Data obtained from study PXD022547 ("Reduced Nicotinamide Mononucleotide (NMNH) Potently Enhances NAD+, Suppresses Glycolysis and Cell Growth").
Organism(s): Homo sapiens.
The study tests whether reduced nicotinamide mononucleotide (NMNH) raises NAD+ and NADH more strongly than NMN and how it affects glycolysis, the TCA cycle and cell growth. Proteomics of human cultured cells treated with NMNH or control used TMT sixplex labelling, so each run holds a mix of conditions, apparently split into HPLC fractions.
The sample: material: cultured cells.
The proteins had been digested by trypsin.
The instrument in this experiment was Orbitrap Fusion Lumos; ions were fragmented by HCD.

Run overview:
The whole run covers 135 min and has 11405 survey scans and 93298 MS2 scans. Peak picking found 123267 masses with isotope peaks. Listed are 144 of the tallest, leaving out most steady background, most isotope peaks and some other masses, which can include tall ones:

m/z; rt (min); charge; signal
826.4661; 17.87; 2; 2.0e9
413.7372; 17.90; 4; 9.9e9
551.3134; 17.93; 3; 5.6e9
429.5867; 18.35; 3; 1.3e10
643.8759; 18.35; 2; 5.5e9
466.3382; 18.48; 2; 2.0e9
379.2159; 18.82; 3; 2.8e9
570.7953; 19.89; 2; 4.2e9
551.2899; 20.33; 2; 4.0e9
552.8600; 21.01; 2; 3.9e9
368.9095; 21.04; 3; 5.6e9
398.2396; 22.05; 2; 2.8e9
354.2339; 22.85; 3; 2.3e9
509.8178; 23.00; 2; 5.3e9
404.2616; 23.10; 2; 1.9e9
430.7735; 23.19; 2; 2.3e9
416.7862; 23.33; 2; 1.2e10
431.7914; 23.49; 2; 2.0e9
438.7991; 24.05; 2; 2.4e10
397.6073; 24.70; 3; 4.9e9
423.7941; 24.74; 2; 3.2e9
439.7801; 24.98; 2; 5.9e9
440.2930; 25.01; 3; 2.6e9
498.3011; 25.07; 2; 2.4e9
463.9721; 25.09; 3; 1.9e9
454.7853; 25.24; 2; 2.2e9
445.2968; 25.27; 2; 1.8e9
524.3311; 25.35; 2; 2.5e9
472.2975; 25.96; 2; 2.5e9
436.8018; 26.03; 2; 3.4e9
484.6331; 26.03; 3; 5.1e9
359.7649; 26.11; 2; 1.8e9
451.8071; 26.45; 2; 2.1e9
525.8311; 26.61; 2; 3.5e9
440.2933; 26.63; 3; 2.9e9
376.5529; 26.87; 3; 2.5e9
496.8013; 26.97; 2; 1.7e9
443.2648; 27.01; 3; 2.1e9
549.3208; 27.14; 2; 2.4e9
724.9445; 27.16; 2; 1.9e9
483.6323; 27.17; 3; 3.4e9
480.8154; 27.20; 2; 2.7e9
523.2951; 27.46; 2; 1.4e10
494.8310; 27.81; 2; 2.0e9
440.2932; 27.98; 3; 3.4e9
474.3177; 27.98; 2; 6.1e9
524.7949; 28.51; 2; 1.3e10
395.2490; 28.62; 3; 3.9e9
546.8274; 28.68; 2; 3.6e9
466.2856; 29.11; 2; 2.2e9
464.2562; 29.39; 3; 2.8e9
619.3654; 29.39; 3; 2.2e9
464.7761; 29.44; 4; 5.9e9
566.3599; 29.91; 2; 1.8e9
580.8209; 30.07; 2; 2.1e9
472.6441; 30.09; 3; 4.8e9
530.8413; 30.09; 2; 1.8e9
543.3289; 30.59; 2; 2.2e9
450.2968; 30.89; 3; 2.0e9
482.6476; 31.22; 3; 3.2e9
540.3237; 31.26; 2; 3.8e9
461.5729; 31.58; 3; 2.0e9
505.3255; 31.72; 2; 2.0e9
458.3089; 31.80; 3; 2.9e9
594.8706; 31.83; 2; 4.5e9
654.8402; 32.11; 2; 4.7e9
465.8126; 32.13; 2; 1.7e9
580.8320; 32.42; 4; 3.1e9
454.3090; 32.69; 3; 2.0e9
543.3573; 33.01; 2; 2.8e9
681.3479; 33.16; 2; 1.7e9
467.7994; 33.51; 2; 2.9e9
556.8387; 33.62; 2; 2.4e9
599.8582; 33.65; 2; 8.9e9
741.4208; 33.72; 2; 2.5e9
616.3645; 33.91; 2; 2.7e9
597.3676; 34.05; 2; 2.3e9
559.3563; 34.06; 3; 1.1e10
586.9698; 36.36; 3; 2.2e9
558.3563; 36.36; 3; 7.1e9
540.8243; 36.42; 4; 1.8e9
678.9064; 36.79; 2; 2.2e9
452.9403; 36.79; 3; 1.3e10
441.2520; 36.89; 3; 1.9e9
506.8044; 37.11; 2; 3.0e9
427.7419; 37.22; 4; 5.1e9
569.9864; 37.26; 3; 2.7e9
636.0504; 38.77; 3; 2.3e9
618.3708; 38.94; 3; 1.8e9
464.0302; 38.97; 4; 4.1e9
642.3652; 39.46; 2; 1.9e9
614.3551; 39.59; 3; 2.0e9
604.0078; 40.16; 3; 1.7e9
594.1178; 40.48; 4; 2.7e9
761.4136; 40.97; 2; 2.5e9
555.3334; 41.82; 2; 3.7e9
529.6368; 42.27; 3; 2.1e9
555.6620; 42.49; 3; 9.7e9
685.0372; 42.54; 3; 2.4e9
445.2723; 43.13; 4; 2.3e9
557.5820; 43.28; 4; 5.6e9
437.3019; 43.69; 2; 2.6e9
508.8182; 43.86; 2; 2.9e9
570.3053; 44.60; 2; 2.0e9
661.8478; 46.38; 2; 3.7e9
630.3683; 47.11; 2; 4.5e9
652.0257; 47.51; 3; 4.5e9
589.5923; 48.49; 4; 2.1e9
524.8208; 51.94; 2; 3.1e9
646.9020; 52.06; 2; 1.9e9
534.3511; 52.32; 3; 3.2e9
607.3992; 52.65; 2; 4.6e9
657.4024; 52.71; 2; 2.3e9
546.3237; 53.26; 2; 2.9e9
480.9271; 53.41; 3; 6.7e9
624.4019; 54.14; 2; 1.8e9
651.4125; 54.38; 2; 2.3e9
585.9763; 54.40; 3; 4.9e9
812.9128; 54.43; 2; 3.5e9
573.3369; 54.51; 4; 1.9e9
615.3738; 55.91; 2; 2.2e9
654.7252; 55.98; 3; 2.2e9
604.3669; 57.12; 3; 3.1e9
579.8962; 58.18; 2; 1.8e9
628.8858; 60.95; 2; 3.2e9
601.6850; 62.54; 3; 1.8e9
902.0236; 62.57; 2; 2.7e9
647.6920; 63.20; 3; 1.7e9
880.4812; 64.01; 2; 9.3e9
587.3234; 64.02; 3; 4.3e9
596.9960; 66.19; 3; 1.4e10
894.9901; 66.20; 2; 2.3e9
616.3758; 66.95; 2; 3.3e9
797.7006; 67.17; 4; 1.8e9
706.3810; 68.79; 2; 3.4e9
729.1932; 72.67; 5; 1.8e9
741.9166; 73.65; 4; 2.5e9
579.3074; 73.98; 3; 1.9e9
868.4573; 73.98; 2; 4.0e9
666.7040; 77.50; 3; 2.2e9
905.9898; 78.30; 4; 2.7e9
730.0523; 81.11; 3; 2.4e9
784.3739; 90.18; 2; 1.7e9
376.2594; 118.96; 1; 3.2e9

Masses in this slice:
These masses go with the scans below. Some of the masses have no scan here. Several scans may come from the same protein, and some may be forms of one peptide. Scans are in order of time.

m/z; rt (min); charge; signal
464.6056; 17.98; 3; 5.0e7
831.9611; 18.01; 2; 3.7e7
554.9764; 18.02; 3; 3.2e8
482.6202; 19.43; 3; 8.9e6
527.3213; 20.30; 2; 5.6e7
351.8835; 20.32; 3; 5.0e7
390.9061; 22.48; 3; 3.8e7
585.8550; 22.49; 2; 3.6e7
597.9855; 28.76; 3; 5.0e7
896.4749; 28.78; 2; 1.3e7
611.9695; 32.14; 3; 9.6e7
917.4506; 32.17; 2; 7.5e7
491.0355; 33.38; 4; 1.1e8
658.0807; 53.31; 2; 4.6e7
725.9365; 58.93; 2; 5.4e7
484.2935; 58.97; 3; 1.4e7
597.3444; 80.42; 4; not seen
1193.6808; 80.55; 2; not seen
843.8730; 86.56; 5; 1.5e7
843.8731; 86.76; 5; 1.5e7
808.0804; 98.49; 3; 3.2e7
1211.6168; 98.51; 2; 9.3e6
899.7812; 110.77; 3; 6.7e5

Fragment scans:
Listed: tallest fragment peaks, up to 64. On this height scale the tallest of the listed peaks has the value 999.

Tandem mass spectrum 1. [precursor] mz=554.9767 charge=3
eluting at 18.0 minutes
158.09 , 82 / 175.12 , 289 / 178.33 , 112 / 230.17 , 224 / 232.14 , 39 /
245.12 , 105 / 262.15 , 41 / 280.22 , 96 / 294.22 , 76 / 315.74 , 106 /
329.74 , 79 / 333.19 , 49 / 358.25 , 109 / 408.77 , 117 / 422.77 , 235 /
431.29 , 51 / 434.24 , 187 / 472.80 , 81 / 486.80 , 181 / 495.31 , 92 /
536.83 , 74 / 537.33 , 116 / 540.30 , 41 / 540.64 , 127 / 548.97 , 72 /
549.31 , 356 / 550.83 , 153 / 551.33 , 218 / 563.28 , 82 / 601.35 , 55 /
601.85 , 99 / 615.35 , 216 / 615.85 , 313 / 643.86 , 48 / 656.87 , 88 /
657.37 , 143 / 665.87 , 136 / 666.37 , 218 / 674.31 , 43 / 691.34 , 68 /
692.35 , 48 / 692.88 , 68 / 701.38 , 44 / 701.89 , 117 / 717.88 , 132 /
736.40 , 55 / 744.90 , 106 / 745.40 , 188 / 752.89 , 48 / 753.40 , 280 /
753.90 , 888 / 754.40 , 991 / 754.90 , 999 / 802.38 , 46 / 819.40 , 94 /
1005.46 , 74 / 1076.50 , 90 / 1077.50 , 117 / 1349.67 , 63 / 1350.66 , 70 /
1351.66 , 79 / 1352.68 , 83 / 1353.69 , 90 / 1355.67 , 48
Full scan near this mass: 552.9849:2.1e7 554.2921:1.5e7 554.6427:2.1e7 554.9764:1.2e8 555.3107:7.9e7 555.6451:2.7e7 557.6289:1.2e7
Marked peaks:
158.09,y1-NH3+
175.12,y1+
230.17,whole tag
245.12,y2-NH3+
262.15,y2+
294.22,b1++
329.74,b2++
333.19,y3+
358.25,b3++
422.77,b4++
434.24,y4+
486.80,b5++
548.97,prec-H2O+++
549.31,prec-NH3+++
550.83,b6++
563.28,y5+
615.35,b7++
615.85,b7++ M+1
656.87,b8-H2O++
665.87,b8++
666.37,b8++ M+1
674.31,y6-NH3+
691.34,y6+
701.38,b9++
736.40,b10-NH3++
802.38,y7-NH3+
819.40,y7+
1005.46,y9+
1076.50,y10+
1077.50,y10+ M+1
Top candidate: [TMT6plex]-K[TMT6plex]AGEQQETASR [99%]
Source protein: Nuclear mitotic apparatus protein 1 (NUMA1, Q14980)

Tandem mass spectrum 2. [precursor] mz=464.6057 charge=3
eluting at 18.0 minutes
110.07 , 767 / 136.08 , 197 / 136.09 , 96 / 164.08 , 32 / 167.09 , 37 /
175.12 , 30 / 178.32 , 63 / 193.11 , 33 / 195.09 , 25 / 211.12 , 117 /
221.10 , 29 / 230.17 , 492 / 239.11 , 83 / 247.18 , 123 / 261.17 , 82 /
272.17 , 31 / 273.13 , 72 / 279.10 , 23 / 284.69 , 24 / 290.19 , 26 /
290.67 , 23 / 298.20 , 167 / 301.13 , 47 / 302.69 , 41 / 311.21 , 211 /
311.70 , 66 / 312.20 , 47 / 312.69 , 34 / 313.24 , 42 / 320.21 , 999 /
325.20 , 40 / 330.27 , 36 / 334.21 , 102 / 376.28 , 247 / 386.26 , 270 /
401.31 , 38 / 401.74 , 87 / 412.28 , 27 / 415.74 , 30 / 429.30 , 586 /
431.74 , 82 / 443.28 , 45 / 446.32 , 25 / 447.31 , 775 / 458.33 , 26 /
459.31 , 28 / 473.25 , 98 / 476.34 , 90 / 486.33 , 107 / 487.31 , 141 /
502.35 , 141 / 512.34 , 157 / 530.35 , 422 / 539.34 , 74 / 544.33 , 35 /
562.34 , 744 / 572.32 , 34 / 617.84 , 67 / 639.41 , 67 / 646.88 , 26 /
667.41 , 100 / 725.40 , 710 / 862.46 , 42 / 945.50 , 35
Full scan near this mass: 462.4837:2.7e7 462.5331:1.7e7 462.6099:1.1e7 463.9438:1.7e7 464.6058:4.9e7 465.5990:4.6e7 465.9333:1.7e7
Marked peaks:
110.07,immonium H
136.08,immonium Y
211.12,int TH-CO
221.10,int TH-H2O
230.17,whole tag
239.11,int TH
273.13,int HY-CO
279.10,int YD
301.13,int HY
325.20,b4-H2O++
334.21,b4++
376.28,y1+
401.31,a2+
412.28,b2-NH3+
415.74,b5++
429.30,b2+
431.74,y5++
447.31,y2+
459.31,int K[TMT6plex]T
473.25,b6++
502.35,a3+
512.34,b3-H2O+
530.35,b3+
544.33,y3-H2O+
562.34,y3+
639.41,a4+
667.41,b4+
725.40,y4+
862.46,y5+
945.50,b6+
Top candidate: AK[TMT6plex]THYDAK[TMT6plex] [99%]
Source protein: Nuclear mitotic apparatus protein 1 (NUMA1, Q14980)

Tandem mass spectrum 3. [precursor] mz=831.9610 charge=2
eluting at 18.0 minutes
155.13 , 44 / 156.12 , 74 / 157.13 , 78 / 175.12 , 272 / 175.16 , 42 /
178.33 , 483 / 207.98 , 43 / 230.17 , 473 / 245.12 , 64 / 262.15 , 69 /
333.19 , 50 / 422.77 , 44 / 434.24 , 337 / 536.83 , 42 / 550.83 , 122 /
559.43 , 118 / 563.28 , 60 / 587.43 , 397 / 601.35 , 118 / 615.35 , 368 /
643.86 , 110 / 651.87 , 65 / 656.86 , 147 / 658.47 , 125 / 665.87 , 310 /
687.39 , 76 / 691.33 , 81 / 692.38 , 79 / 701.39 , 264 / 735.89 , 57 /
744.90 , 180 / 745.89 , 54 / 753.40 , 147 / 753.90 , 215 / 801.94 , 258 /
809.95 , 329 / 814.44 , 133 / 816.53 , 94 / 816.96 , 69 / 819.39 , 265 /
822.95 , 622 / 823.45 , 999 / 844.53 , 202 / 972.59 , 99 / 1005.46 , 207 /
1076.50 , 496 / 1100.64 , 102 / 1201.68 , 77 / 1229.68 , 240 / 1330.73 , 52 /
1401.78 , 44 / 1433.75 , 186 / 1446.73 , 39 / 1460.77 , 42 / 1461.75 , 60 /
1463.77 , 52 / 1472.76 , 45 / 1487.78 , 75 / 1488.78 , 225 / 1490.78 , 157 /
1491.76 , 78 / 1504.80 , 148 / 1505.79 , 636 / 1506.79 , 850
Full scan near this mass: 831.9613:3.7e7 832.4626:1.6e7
The same neutral mass as scan 1, in a different charge state and at about the same time. The peaks in common include that scan's y2+, y3+, y4+, y5+, y6+, y7+, y9+ and y10+.
Marked peaks:
175.12,y1+
230.17,whole tag
245.12,y2-NH3+
262.15,y2+
333.19,y3+
434.24,y4+
550.83,b6++
559.43,a1+
563.28,y5+
587.43,b1+
615.35,b7++
656.86,b8-H2O++
658.47,b2+
665.87,b8++
691.33,y6+
692.38,b9-H2O++
701.39,b9++
735.89,b10-H2O++
744.90,b10++
819.39,y7+
822.95,prec-H2O++
823.45,prec-NH3++
844.53,b4+
972.59,b5+
1005.46,y9+
1076.50,y10+
1100.64,b6+
1229.68,b7+
1330.73,b8+
1401.78,b9+
Top candidate: [TMT6plex]-K[TMT6plex]AGEQQETASR [99%]
Source protein: Nuclear mitotic apparatus protein 1 (NUMA1, Q14980)

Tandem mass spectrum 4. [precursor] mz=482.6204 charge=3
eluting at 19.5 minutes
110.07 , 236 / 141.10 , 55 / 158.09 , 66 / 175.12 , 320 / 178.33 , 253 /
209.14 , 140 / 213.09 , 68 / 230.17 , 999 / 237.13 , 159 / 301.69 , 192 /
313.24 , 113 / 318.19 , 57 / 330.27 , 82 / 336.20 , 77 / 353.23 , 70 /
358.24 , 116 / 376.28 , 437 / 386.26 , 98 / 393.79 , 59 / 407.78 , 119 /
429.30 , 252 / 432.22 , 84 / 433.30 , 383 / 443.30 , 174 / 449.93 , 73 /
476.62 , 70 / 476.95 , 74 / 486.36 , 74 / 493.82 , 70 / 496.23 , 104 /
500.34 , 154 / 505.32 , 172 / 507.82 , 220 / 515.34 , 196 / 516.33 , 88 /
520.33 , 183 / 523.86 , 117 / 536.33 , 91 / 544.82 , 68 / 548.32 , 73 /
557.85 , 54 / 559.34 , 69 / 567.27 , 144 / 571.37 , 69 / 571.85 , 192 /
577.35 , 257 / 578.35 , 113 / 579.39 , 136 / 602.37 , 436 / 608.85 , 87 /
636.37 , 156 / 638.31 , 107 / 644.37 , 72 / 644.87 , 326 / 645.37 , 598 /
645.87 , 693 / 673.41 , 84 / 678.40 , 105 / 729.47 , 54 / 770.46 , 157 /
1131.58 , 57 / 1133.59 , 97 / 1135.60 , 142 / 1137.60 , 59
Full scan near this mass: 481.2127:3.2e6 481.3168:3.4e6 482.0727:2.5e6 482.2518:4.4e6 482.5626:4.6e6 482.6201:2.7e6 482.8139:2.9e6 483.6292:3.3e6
Marked peaks:
158.09,y1-NH3+
175.12,y1+
230.17,whole tag
358.24,b2++
407.78,b3++
432.22,y3+
443.30,b4++
476.62,prec-H2O+++
476.95,prec-NH3+++
507.82,b5++
544.82,y7++
571.85,b6++
636.37,b7++
Top candidate: [TMT6plex]-QK[TMT6plex]VAEQER [98%]
Source protein: Nuclear mitotic apparatus protein 1 (NUMA1, Q14980)

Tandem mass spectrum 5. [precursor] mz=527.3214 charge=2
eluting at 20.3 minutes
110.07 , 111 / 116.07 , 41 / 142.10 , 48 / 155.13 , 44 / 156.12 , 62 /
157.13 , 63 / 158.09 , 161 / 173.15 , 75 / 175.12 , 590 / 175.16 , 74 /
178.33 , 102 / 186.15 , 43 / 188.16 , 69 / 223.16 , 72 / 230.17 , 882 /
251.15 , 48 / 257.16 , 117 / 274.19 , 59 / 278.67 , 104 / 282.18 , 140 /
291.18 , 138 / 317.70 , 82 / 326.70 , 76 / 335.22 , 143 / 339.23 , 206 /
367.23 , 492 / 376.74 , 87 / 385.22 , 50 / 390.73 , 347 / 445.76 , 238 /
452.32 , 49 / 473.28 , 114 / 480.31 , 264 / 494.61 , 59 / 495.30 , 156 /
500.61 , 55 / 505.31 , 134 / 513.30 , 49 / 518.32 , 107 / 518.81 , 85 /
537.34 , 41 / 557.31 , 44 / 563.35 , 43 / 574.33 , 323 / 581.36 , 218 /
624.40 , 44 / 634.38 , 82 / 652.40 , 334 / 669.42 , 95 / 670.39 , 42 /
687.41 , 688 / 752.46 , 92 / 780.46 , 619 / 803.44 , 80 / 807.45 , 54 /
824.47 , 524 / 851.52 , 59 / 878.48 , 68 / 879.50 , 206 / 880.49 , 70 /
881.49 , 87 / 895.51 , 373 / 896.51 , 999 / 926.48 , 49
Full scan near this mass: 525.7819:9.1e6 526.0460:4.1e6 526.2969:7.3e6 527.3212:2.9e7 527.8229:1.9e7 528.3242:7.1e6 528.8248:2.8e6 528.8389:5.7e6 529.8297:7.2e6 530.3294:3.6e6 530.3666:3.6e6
Marked peaks:
110.07,immonium H
158.09,y1-NH3+
175.12,y1+
230.17,whole tag
257.16,y2-NH3+
274.19,y2+
317.70,b4-H2O++
326.70,b4++
339.23,a1+
367.23,b1+
385.22,y3-NH3+
390.73,b5++
452.32,a2+
473.28,y4+
480.31,b2+
518.32,prec-H2O++
518.81,prec-NH3++
563.35,b3-H2O+
574.33,y5+
581.36,b3+
624.40,a4+
634.38,b4-H2O+
652.40,b4+
670.39,y6-NH3+
687.41,y6+
752.46,a5+
780.46,b5+
Top candidate: [TMT6plex]-HLTAQVR [99%]
Source protein: Nuclear mitotic apparatus protein 1 (NUMA1, Q14980)

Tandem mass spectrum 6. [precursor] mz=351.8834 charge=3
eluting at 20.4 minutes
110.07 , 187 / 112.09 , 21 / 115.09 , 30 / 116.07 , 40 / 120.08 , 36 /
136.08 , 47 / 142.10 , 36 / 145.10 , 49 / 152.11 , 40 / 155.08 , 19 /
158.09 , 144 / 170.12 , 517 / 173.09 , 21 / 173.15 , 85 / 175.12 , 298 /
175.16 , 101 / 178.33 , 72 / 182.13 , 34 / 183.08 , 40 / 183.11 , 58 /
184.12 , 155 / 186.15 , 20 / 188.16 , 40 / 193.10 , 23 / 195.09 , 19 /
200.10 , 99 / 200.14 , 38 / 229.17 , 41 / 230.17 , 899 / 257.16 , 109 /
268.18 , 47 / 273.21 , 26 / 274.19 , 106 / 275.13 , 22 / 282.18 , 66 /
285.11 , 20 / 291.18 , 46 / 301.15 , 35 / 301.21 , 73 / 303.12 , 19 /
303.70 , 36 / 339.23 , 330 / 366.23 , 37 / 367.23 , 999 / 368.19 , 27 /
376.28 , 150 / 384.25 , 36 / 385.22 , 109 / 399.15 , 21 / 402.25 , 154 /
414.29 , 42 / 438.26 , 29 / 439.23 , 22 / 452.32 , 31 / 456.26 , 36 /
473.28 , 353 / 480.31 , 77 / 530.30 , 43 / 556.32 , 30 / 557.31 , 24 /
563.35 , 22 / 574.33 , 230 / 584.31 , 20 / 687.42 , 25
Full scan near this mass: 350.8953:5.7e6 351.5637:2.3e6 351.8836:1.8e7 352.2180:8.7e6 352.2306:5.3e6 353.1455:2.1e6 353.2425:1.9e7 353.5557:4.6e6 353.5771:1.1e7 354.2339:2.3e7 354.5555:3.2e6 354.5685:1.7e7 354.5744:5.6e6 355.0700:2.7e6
The same neutral mass as scan 5, at another charge and at about the same time. Shared peaks include scan 5's b1+, b2+, y1+, y2+, y4+, y5+ and y6+.
Marked peaks:
110.07,immonium H
112.09,immonium R-NH3
145.10,int TA-CO
155.08,int TA-H2O
158.09,y1-NH3+
173.09,int TA
175.12,y1+
184.12,b1++
200.10,int AQ
230.17,whole tag
257.16,y2-NH3+
274.19,y2+
282.18,b3-H2O++
291.18,b3++
301.15,int TAQ
339.23,a1+
367.23,b1+
385.22,y3-NH3+
402.25,y3+
452.32,a2+
456.26,y4-NH3+
473.28,y4+
480.31,b2+
556.32,y5-H2O+
557.31,y5-NH3+
563.35,b3-H2O+
574.33,y5+
687.42,y6+
Top candidate: [TMT6plex]-HLTAQVR [99%]
Source protein: Nuclear mitotic apparatus protein 1 (NUMA1, Q14980)

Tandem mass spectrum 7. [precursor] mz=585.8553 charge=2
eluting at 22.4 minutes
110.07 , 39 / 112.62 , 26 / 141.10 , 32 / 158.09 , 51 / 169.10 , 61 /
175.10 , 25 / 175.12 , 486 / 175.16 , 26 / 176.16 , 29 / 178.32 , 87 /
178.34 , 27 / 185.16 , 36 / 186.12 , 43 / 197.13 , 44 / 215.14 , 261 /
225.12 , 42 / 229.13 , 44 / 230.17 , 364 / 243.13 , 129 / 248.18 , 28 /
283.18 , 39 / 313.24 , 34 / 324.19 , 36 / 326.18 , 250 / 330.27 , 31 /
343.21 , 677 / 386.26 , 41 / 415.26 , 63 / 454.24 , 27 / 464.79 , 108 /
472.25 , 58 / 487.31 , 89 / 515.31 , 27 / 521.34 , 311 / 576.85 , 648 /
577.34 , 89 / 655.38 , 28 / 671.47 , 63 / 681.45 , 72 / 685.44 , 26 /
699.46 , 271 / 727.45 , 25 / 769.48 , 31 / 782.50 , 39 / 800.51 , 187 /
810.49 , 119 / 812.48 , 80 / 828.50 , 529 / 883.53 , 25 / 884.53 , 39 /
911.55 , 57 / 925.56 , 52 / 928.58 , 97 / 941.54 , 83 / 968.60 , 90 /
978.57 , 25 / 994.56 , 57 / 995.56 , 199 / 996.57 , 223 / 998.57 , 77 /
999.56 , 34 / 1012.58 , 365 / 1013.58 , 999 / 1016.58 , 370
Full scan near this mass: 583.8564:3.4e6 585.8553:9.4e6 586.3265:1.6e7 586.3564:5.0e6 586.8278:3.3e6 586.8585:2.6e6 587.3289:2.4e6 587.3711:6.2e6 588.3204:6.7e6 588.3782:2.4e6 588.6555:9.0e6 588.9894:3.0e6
Marked peaks:
141.10,int PA-CO
158.09,y1-NH3+
169.10,int PA
175.12,y1+
215.14,a2+
225.12,b2-H2O+
229.13,y2-NH3+
230.17,whole tag
243.13,b2+
324.19,b3-H2O+
326.18,y3-NH3+
343.21,y3+
415.26,y5++
454.24,y4-H2O+
464.79,y6++
472.25,y4+
487.31,int K[TMT6plex]E
521.34,y7++
576.85,prec-H2O++
577.34,prec-NH3++
671.47,a4+
681.45,b4-H2O+
699.46,b4+
800.51,a5+
810.49,b5-H2O+
812.48,y5-NH3+
828.50,b5+
911.55,y6-NH3+
925.56,b6+
928.58,y6+
Top candidate: ELVK[TMT6plex]EPAR [99%]
Source protein: Nuclear mitotic apparatus protein 1 (NUMA1, Q14980)

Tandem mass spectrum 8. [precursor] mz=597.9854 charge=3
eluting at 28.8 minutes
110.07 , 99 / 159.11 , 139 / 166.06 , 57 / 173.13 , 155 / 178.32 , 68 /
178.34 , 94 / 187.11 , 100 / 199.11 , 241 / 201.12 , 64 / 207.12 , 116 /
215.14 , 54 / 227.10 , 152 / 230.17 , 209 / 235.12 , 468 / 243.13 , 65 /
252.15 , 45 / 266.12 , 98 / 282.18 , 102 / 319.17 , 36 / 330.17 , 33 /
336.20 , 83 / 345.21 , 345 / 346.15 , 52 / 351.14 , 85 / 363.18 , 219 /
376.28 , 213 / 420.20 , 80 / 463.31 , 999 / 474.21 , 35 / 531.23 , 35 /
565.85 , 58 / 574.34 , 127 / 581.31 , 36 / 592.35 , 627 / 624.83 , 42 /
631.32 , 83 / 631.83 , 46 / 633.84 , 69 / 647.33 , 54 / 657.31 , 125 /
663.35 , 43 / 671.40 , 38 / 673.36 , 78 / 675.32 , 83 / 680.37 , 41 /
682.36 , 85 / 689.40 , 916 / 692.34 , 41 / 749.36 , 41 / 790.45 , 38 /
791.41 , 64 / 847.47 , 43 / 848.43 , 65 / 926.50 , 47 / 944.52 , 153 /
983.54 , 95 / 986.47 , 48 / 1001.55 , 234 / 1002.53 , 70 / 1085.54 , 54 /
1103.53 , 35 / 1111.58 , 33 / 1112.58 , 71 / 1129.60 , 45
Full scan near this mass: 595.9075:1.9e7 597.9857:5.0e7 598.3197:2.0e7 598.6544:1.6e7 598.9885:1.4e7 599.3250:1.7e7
Marked peaks:
110.07,immonium H
159.11,a2+
173.13,int SL-CO
187.11,b2+
199.11,int TP
201.12,int SL
207.12,int PH-CO
215.14,int LE-CO
227.10,int EP
230.17,whole tag
235.12,int PH
243.13,int LE
266.12,int HQ
282.18,b3-H2O+
330.17,int SLE
336.20,y4-H2O++
345.21,y4++
363.18,int PHQ
376.28,y1+
420.20,int PHQG
463.31,y2+
574.34,y3-H2O+
592.35,y3+
624.83,y10-H2O++
633.84,y10++
663.35,b6+
671.40,y4-H2O+
673.36,y11-H2O++
682.36,y11++
689.40,y4+
790.45,y5+
791.41,b7+
847.47,y6+
848.43,b8+
944.52,y7+
983.54,y8-H2O+
1001.55,y8+
1085.54,b11-H2O+
1112.58,y9-NH3+
1129.60,y9+
Top candidate: VSLEPHQGPGTPESK[TMT6plex] [99%]
Source protein: Nuclear mitotic apparatus protein 1 (NUMA1, Q14980)

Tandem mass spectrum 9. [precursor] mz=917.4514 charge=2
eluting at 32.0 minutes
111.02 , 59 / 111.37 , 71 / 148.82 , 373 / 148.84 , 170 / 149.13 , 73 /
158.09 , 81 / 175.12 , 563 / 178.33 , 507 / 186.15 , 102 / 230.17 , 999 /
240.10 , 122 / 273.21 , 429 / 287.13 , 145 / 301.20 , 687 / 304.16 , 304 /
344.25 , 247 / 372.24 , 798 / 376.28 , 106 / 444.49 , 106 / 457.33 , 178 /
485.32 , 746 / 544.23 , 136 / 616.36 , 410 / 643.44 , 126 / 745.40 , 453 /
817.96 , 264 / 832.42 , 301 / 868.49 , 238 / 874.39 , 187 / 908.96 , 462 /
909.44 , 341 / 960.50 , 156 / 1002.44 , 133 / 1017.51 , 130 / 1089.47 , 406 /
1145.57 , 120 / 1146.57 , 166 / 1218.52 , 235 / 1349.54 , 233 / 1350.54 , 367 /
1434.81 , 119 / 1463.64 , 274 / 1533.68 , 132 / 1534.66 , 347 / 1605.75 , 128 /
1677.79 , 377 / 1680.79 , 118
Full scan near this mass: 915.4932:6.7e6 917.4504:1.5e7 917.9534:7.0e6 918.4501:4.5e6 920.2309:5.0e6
Marked peaks:
158.09,y1-NH3+
175.12,y1+
230.17,whole tag
273.21,a1+
287.13,y2-NH3+
301.20,b1+
304.16,y2+
344.25,a2+
372.24,b2+
457.33,a3+
485.32,b3+
544.23,y4-NH3+
616.36,b4+
745.40,b5+
832.42,b6+
874.39,y7+
960.50,b7+
1002.44,y8+
1017.51,b8+
1089.47,y9+
1145.57,b9+
1146.57,b9+ M+1
1218.52,y10+
1349.54,y11+
1350.54,y11+ M+1
1533.68,y13+
Top candidate: [TMT6plex]-AALMESQGQQQEER [99%]
Source protein: Nuclear mitotic apparatus protein 1 (NUMA1, Q14980)

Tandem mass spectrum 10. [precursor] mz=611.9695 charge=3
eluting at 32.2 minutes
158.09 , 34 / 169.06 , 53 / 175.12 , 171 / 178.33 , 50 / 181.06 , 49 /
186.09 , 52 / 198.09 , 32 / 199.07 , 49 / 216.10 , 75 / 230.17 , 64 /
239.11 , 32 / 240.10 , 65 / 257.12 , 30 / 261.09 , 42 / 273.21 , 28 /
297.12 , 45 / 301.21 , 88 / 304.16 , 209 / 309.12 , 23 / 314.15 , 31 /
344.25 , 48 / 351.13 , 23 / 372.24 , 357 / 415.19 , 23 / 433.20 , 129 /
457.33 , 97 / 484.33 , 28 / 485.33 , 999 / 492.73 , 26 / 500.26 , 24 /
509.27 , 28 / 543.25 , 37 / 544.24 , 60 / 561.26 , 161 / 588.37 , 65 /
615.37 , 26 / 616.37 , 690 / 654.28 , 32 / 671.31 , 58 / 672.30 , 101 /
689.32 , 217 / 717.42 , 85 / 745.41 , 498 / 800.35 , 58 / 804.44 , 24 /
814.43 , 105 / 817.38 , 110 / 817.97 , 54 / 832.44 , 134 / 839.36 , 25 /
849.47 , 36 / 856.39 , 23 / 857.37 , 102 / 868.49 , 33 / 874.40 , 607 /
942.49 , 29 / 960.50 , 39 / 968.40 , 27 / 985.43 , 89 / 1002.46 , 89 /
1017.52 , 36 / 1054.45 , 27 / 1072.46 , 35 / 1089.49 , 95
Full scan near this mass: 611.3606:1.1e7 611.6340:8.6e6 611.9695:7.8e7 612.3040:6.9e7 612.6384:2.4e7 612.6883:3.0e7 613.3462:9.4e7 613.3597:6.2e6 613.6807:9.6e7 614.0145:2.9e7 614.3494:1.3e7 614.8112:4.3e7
Same neutral mass as scan 9, in a different charge state and at about the same time. The peaks in common include scan 9's b6+, b7+, b8+, y1+, y2+, y7+, y8+ and y9+.
Marked peaks:
158.09,y1-NH3+
175.12,y1+
186.09,int QG
198.09,int SQ-H2O
216.10,int SQ
230.17,whole tag
257.12,int QQ
261.09,int ME
273.21,a1+
301.21,b1+
304.16,y2+
314.15,int QGQ
344.25,a2+
372.24,b2+
415.19,y3-H2O+
433.20,y3+
457.33,a3+
485.33,b3+
492.73,y8-H2O++
543.25,y4-H2O+
544.24,y4-NH3+
561.26,y4+
588.37,a4+
616.37,b4+
671.31,y5-H2O+
672.30,y5-NH3+
689.32,y5+
717.42,a5+
745.41,b5+
800.35,y6-NH3+
804.44,a6+
814.43,b6-H2O+
817.38,y6+
832.44,b6+
856.39,y7-H2O+
857.37,y7-NH3+
874.40,y7+
942.49,b7-H2O+
960.50,b7+
985.43,y8-NH3+
1002.46,y8+
1017.52,b8+
1072.46,y9-NH3+
1089.49,y9+
Top candidate: [TMT6plex]-AALMESQGQQQEER [99%]
Source protein: Nuclear mitotic apparatus protein 1 (NUMA1, Q14980)

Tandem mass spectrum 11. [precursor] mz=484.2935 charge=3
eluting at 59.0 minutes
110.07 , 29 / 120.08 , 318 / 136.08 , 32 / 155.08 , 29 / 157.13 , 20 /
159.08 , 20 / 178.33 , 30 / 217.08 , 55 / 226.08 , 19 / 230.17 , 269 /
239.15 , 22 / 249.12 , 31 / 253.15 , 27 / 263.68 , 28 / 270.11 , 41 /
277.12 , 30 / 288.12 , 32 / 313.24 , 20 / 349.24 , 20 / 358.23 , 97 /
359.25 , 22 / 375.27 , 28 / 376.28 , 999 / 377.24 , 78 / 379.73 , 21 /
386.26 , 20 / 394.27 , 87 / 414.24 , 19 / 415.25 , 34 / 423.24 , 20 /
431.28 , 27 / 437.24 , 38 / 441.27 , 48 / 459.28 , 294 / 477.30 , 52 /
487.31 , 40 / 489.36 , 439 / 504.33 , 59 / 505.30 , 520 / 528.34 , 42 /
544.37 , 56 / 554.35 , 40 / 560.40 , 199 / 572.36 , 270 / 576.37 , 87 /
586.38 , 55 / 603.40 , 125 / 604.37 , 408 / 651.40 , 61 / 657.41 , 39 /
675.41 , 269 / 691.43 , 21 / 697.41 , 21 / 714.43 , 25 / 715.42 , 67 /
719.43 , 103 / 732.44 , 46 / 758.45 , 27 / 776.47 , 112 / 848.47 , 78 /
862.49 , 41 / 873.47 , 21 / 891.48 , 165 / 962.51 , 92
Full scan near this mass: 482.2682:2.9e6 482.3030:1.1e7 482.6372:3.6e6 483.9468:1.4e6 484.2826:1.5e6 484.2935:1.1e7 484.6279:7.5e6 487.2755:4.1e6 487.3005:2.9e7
Marked peaks:
120.08,immonium F
217.08,int TD
230.17,whole tag
270.11,int ATD-H2O
288.12,int ATD
349.24,a1+
359.25,y1-NH3+
376.28,y1+
377.24,b1+
415.25,y6-H2O++
477.30,a2+
489.36,y2+
505.30,b2+
560.40,y3+
576.37,a3+
604.37,b3+
657.41,y4-H2O+
776.47,y5+
873.47,b6-H2O+
891.48,b6+
962.51,b7+
Top candidate: [TMT6plex]-FQVATDALK[TMT6plex] [98%]
Source protein: Nuclear mitotic apparatus protein 1 (NUMA1, Q14980)

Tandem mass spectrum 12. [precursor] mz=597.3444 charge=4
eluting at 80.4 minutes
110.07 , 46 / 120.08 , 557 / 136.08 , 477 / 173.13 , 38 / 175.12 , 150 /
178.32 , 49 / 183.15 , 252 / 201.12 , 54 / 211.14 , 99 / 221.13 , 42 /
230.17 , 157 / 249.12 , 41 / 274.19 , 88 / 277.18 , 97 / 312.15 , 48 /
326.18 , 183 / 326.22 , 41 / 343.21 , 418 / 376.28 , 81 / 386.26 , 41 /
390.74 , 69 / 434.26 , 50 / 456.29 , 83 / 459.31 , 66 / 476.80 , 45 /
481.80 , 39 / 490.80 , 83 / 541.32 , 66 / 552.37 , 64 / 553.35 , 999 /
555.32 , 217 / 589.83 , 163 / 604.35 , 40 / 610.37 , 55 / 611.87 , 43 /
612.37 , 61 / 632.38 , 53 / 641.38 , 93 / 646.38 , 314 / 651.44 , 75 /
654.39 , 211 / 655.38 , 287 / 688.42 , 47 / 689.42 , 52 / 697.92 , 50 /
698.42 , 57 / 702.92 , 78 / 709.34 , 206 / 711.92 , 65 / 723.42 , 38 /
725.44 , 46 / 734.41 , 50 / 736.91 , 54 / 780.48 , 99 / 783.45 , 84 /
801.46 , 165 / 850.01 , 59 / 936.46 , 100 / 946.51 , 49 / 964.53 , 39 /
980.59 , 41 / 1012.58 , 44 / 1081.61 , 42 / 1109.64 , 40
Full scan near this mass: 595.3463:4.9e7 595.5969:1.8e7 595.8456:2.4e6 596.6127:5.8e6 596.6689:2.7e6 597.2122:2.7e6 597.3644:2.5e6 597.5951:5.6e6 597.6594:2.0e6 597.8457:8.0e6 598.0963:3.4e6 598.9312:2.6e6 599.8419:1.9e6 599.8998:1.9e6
Marked peaks:
120.08,immonium F
136.08,immonium Y
173.13,int SL-CO
175.12,y1+
183.15,a2+
201.12,int SL
211.14,b2+
221.13,int FT-CO
230.17,whole tag
249.12,int FT
277.18,y5++
326.18,y3-NH3+
343.21,y3+
456.29,y4+
481.80,b7-H2O++
490.80,b7++
552.37,int PPK[TMT6plex]
553.35,y5+
611.87,b9++
612.37,b9++ M+1
646.38,b10-H2O++
651.44,int PPK[TMT6plex]V
654.39,y6+
655.38,b10++
702.92,b11-H2O++
711.92,b11++
780.48,int PPK[TMT6plex]VE
783.45,y7-H2O+
801.46,y7+
946.51,y8-H2O+
964.53,y8+
980.59,b7+
Top candidate: LPPK[TMT6plex]VESLESLYFTPIPAR [98%]
Source protein: Nuclear mitotic apparatus protein 1 (NUMA1, Q14980)

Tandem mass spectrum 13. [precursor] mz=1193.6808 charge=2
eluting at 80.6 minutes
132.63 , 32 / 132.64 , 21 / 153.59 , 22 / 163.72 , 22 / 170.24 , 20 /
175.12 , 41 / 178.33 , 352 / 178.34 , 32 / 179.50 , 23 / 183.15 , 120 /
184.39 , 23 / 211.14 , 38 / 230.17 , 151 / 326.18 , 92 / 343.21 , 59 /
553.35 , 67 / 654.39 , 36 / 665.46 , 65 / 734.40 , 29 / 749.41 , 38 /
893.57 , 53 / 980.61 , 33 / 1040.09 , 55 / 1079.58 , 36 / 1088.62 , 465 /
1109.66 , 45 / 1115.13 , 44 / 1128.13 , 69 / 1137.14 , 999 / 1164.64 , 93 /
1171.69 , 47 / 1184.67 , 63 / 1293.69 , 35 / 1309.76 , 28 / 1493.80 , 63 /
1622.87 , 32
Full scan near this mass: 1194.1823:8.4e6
Same neutral mass as scan 12, at another charge and at about the same time. The peaks in common include that scan's b2+, b7+, y1+, y3+, y5+ and y6+.
Marked peaks:
175.12,y1+
183.15,a2+
211.14,b2+
230.17,whole tag
326.18,y3-NH3+
343.21,y3+
553.35,y5+
654.39,y6+
665.46,b4+
893.57,b6+
980.61,b7+
1040.09,y16++
1088.62,y17++
1128.13,y18-H2O++
1137.14,y18++
1164.64,y10+
1184.67,prec-H2O++
1293.69,y11+
1309.76,b10+
1493.80,y13+
1622.87,y14+
Top candidate: LPPK[TMT6plex]VESLESLYFTPIPAR [99%]
Source protein: Nuclear mitotic apparatus protein 1 (NUMA1, Q14980)

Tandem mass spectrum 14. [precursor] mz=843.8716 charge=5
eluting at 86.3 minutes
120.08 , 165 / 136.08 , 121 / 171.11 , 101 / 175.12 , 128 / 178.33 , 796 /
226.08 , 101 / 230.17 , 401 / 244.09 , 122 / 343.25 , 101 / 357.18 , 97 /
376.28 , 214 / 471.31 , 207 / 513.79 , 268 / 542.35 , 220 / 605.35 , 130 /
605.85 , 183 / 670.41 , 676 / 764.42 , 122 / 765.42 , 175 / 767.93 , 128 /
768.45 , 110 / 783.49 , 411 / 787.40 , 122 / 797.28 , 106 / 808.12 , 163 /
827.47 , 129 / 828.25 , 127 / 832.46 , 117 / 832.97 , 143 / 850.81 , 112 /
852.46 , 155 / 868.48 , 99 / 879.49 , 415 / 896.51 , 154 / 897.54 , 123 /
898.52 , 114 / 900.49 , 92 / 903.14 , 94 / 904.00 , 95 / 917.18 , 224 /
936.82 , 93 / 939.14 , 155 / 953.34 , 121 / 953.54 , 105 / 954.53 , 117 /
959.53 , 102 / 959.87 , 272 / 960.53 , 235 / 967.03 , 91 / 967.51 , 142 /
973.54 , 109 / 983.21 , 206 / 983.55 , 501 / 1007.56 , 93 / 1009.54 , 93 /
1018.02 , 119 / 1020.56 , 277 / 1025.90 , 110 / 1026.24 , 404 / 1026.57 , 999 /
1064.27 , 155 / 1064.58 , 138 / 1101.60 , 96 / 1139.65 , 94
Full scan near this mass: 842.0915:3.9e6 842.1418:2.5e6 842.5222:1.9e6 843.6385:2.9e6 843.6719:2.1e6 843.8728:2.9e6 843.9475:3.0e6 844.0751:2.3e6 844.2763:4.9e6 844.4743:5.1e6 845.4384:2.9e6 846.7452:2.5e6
Marked peaks:
136.08,immonium Y
230.17,whole tag
343.25,b1+
357.18,int LNE
376.28,y1+
471.31,b2+
542.35,b3+
670.41,b4+
764.42,y4+
767.93,y8++
783.49,b5+
832.46,y9++
897.54,b6+
959.53,y18+++
959.87,y18+++ M+1
983.21,y19+++
983.55,y19+++ M+1
1009.54,b7-NH3+
1025.90,y20+++
1026.24,y20+++ M+1
1026.57,b7+
1139.65,b8+
Top candidate: [TMT6plex]-LQAQLNELQAQLSQK[TMT6plex]EQAAEHYK[TMT6plex]LQMEK[TMT6plex] selected as M+1 [20%] or [TMT6plex]-LQAQLNELQAQLSQK[TMT6plex]EQAAEHYK[TMT6plex]LQ[Deamidated]MEK[TMT6plex] [20%]
The extra dalton could be deamidation or an isotope peak.
Source protein: Nuclear mitotic apparatus protein 1 (NUMA1, Q14980), if the peptide is right

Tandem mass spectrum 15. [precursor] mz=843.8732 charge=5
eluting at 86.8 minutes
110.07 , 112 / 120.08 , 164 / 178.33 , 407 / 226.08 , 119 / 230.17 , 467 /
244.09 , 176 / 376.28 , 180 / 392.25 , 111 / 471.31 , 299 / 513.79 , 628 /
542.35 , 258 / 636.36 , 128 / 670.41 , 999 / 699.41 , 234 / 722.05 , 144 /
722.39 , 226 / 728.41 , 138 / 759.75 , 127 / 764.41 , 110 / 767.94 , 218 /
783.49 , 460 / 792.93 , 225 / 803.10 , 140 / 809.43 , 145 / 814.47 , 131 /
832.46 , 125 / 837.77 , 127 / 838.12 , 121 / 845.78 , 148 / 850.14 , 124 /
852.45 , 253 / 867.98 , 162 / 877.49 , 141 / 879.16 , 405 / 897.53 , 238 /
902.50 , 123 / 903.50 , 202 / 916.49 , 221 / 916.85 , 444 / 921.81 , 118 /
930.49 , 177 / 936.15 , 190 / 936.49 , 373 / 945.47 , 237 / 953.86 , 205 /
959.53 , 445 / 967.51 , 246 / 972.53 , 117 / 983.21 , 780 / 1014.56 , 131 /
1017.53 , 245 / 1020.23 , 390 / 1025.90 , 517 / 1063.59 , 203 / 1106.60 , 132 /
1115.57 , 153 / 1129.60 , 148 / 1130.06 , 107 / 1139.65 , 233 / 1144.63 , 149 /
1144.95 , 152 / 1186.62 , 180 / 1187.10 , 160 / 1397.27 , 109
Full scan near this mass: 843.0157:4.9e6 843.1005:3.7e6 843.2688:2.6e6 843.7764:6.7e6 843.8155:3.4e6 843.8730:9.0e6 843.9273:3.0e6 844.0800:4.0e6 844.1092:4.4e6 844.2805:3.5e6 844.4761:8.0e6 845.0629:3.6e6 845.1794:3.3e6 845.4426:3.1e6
Marked peaks:
110.07,immonium H
226.08,int NE-H2O
230.17,whole tag
244.09,int NE
376.28,y1+
471.31,b2+
542.35,b3+
636.36,y3+
670.41,b4+
699.41,y7++
764.41,y4+
767.94,y8++
783.49,b5+
832.46,y9++
850.14,y15+++
867.98,y10++
877.49,y5+
879.16,y16+++
897.53,b6+
903.50,y11++
916.85,y17+++
959.53,y18+++
983.21,y19+++
1025.90,y20+++
1063.59,y21+++
1106.60,y22+++
1139.65,b8+
1144.63,y23+++
Top candidate: [TMT6plex]-LQAQLNELQAQLSQK[TMT6plex]EQAAEHYK[TMT6plex]LQMEK[TMT6plex] selected as M+1 [98%]
Source protein: Nuclear mitotic apparatus protein 1 (NUMA1, Q14980)

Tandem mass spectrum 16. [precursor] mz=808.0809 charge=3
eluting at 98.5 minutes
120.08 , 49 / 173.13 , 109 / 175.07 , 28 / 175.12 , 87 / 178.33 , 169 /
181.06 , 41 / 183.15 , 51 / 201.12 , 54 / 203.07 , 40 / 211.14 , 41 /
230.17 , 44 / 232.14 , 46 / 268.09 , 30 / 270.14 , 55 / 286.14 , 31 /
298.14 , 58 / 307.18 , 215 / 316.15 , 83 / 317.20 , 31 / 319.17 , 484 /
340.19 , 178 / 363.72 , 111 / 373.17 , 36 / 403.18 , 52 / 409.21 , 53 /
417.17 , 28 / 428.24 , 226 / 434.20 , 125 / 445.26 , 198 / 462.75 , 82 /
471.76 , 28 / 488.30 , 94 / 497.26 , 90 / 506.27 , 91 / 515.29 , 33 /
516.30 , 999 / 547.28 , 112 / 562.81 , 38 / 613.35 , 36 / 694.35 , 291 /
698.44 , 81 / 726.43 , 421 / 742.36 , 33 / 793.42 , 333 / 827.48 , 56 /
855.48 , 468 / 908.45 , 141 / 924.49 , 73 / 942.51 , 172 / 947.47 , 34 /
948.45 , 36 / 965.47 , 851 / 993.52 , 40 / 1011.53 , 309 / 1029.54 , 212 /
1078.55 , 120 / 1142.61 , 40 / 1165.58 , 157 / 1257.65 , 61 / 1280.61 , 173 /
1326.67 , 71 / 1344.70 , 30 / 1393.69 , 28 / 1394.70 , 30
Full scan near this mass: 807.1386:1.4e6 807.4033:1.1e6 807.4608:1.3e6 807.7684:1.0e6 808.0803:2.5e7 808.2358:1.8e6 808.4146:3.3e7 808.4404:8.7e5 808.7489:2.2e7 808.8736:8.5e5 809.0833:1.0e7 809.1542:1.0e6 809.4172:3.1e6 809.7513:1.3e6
Marked peaks:
120.08,immonium F
173.13,int SL-CO
175.07,int SS
175.12,y1+
183.15,int PL-CO
201.12,int SL
203.07,int DS
211.14,int PL
230.17,whole tag
232.14,y2+
286.14,int LGD
298.14,int SLD-H2O
316.15,int SLD
317.20,b1+
319.17,y3+
340.19,int PLE
373.17,int DSLG
403.18,int SSLD
417.17,y4-NH3+
434.20,y4+
445.26,b2+
488.30,a3+
516.30,b3+
547.28,y5+
613.35,b4+
694.35,y6+
698.44,a5+
726.43,b5+
793.42,y7+
827.48,a6+
855.48,b6+
908.45,y8+
924.49,b7-H2O+
942.51,b7+
947.47,y9-H2O+
965.47,y9+
1011.53,b8-H2O+
1029.54,b8+
1078.55,y10+
1142.61,b9+
1165.58,y11+
1257.65,b10+
1280.61,y12+
1326.67,b11-H2O+
1393.69,y13+
1394.70,y13+ M+1
Top candidate: [TMT6plex]-SQAPLESSLDSLGDVFLDSGR [99%]
Source protein: Nuclear mitotic apparatus protein 1 (NUMA1, Q14980)

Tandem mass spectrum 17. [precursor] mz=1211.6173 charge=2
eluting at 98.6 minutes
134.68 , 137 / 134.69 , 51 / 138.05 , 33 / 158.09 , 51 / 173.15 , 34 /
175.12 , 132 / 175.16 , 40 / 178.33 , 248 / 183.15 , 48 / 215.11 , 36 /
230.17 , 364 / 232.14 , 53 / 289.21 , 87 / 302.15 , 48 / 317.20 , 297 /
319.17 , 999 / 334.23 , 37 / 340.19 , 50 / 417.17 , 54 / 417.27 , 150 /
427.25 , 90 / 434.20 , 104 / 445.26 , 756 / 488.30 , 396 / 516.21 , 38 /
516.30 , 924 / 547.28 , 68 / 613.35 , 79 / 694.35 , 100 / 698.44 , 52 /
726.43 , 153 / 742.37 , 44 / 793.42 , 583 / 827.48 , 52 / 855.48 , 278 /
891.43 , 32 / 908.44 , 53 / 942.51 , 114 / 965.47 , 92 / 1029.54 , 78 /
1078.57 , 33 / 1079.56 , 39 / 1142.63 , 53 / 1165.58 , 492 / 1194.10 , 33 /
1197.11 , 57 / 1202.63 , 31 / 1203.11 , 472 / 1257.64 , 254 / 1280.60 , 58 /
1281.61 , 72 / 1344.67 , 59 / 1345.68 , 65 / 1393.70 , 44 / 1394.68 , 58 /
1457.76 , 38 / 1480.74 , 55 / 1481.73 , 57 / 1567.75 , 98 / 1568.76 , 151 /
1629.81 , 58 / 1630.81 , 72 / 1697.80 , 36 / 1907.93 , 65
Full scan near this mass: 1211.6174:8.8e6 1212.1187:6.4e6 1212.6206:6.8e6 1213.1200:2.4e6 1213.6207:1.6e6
Same neutral mass as scan 16, in a different charge state and at about the same time. Recurring here: that scan's y6+, y7+, y8+, y9+, y10+, y11+, y12+ and y13+.
Marked peaks:
158.09,y1-NH3+
175.12,y1+
215.11,y2-NH3+
230.17,whole tag
232.14,y2+
289.21,a1+
302.15,y3-NH3+
317.20,b1+
319.17,y3+
340.19,int PLE
417.17,y4-NH3+
417.27,a2+
427.25,b2-H2O+
434.20,y4+
445.26,b2+
488.30,a3+
516.30,b3+
547.28,y5+
613.35,b4+
694.35,y6+
698.44,a5+
726.43,b5+
793.42,y7+
827.48,a6+
855.48,b6+
891.43,y8-NH3+
908.44,y8+
942.51,b7+
965.47,y9+
1029.54,b8+
1078.57,y10+
1142.63,b9+
1165.58,y11+
1202.63,prec-H2O++
1203.11,prec-NH3++
1257.64,b10+
1280.60,y12+
1281.61,y12+ M+1
1344.67,b11+
1345.68,b11+ M+1
1393.70,y13+
1457.76,b12+
1480.74,y14+
1481.73,y14+ M+1
1567.75,y15+
1568.76,y15+ M+1
1629.81,b14+
1630.81,b14+ M+1
Top candidate: [TMT6plex]-SQAPLESSLDSLGDVFLDSGR [99%]
Source protein: Nuclear mitotic apparatus protein 1 (NUMA1, Q14980)

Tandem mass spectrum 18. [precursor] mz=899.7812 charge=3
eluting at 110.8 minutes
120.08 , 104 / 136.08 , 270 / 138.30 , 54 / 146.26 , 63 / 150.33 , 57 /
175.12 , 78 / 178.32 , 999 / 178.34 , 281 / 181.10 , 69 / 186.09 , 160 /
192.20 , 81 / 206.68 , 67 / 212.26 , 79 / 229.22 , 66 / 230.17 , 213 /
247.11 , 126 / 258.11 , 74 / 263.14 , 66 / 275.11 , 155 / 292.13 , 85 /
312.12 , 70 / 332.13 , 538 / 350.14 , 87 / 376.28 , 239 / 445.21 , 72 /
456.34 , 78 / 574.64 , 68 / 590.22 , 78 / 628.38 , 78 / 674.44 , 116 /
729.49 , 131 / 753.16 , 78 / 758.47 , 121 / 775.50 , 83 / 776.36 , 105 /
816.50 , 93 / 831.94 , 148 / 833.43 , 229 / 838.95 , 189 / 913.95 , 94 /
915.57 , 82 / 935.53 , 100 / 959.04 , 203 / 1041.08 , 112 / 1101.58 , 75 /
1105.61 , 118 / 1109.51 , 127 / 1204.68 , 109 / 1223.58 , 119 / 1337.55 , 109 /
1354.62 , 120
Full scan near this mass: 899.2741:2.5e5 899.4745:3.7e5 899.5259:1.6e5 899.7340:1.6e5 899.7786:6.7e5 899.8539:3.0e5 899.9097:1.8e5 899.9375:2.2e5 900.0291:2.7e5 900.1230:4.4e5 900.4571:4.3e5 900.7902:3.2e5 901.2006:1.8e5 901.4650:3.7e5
Marked peaks: none made
Top candidate: none found

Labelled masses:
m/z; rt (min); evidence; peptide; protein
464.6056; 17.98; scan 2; AK[TMT6plex]THYDAK[TMT6plex]; NUMA1
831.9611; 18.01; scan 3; [TMT6plex]-K[TMT6plex]AGEQQETASR; NUMA1
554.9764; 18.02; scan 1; [TMT6plex]-K[TMT6plex]AGEQQETASR; NUMA1
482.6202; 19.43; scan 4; [TMT6plex]-QK[TMT6plex]VAEQER; NUMA1
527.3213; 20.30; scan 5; [TMT6plex]-HLTAQVR; NUMA1
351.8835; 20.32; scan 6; [TMT6plex]-HLTAQVR; NUMA1
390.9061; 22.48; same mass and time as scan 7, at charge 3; ELVK[TMT6plex]EPAR; NUMA1
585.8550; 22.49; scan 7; ELVK[TMT6plex]EPAR; NUMA1
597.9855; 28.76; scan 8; VSLEPHQGPGTPESK[TMT6plex]; NUMA1
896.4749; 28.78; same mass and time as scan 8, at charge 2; VSLEPHQGPGTPESK[TMT6plex]; NUMA1
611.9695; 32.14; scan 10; [TMT6plex]-AALMESQGQQQEER; NUMA1
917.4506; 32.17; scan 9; [TMT6plex]-AALMESQGQQQEER; NUMA1
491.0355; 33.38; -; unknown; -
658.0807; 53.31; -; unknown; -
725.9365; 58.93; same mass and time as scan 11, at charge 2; [TMT6plex]-FQVATDALK[TMT6plex]; NUMA1
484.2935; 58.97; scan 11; [TMT6plex]-FQVATDALK[TMT6plex]; NUMA1
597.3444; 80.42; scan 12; LPPK[TMT6plex]VESLESLYFTPIPAR; NUMA1
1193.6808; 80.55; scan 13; LPPK[TMT6plex]VESLESLYFTPIPAR; NUMA1
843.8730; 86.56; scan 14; [TMT6plex]-LQAQLNELQAQLSQK[TMT6plex]EQAAEHYK[TMT6plex]LQMEK[TMT6plex] selected as M+1 (only a guess); NUMA1, if the peptide is right
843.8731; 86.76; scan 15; [TMT6plex]-LQAQLNELQAQLSQK[TMT6plex]EQAAEHYK[TMT6plex]LQMEK[TMT6plex] selected as M+1; NUMA1
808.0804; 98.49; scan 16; [TMT6plex]-SQAPLESSLDSLGDVFLDSGR; NUMA1
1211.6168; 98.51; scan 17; [TMT6plex]-SQAPLESSLDSLGDVFLDSGR; NUMA1
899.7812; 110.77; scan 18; unknown; -

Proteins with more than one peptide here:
- Scans 1, 2, 3, 4, 5, 6, 7, 8, 9, 10, 11, 12, 13, 15, 16 and 17: 11 peptides of Nuclear mitotic apparatus protein 1 (NUMA1, Q14980). These scans cover residues 925-943, 986-999, 1414-1421, 1589-1624, 1675-1681, 1700-1708, 1763-1802 and 1990-2004 of its 2115 residues. Scan 14 may belong here too.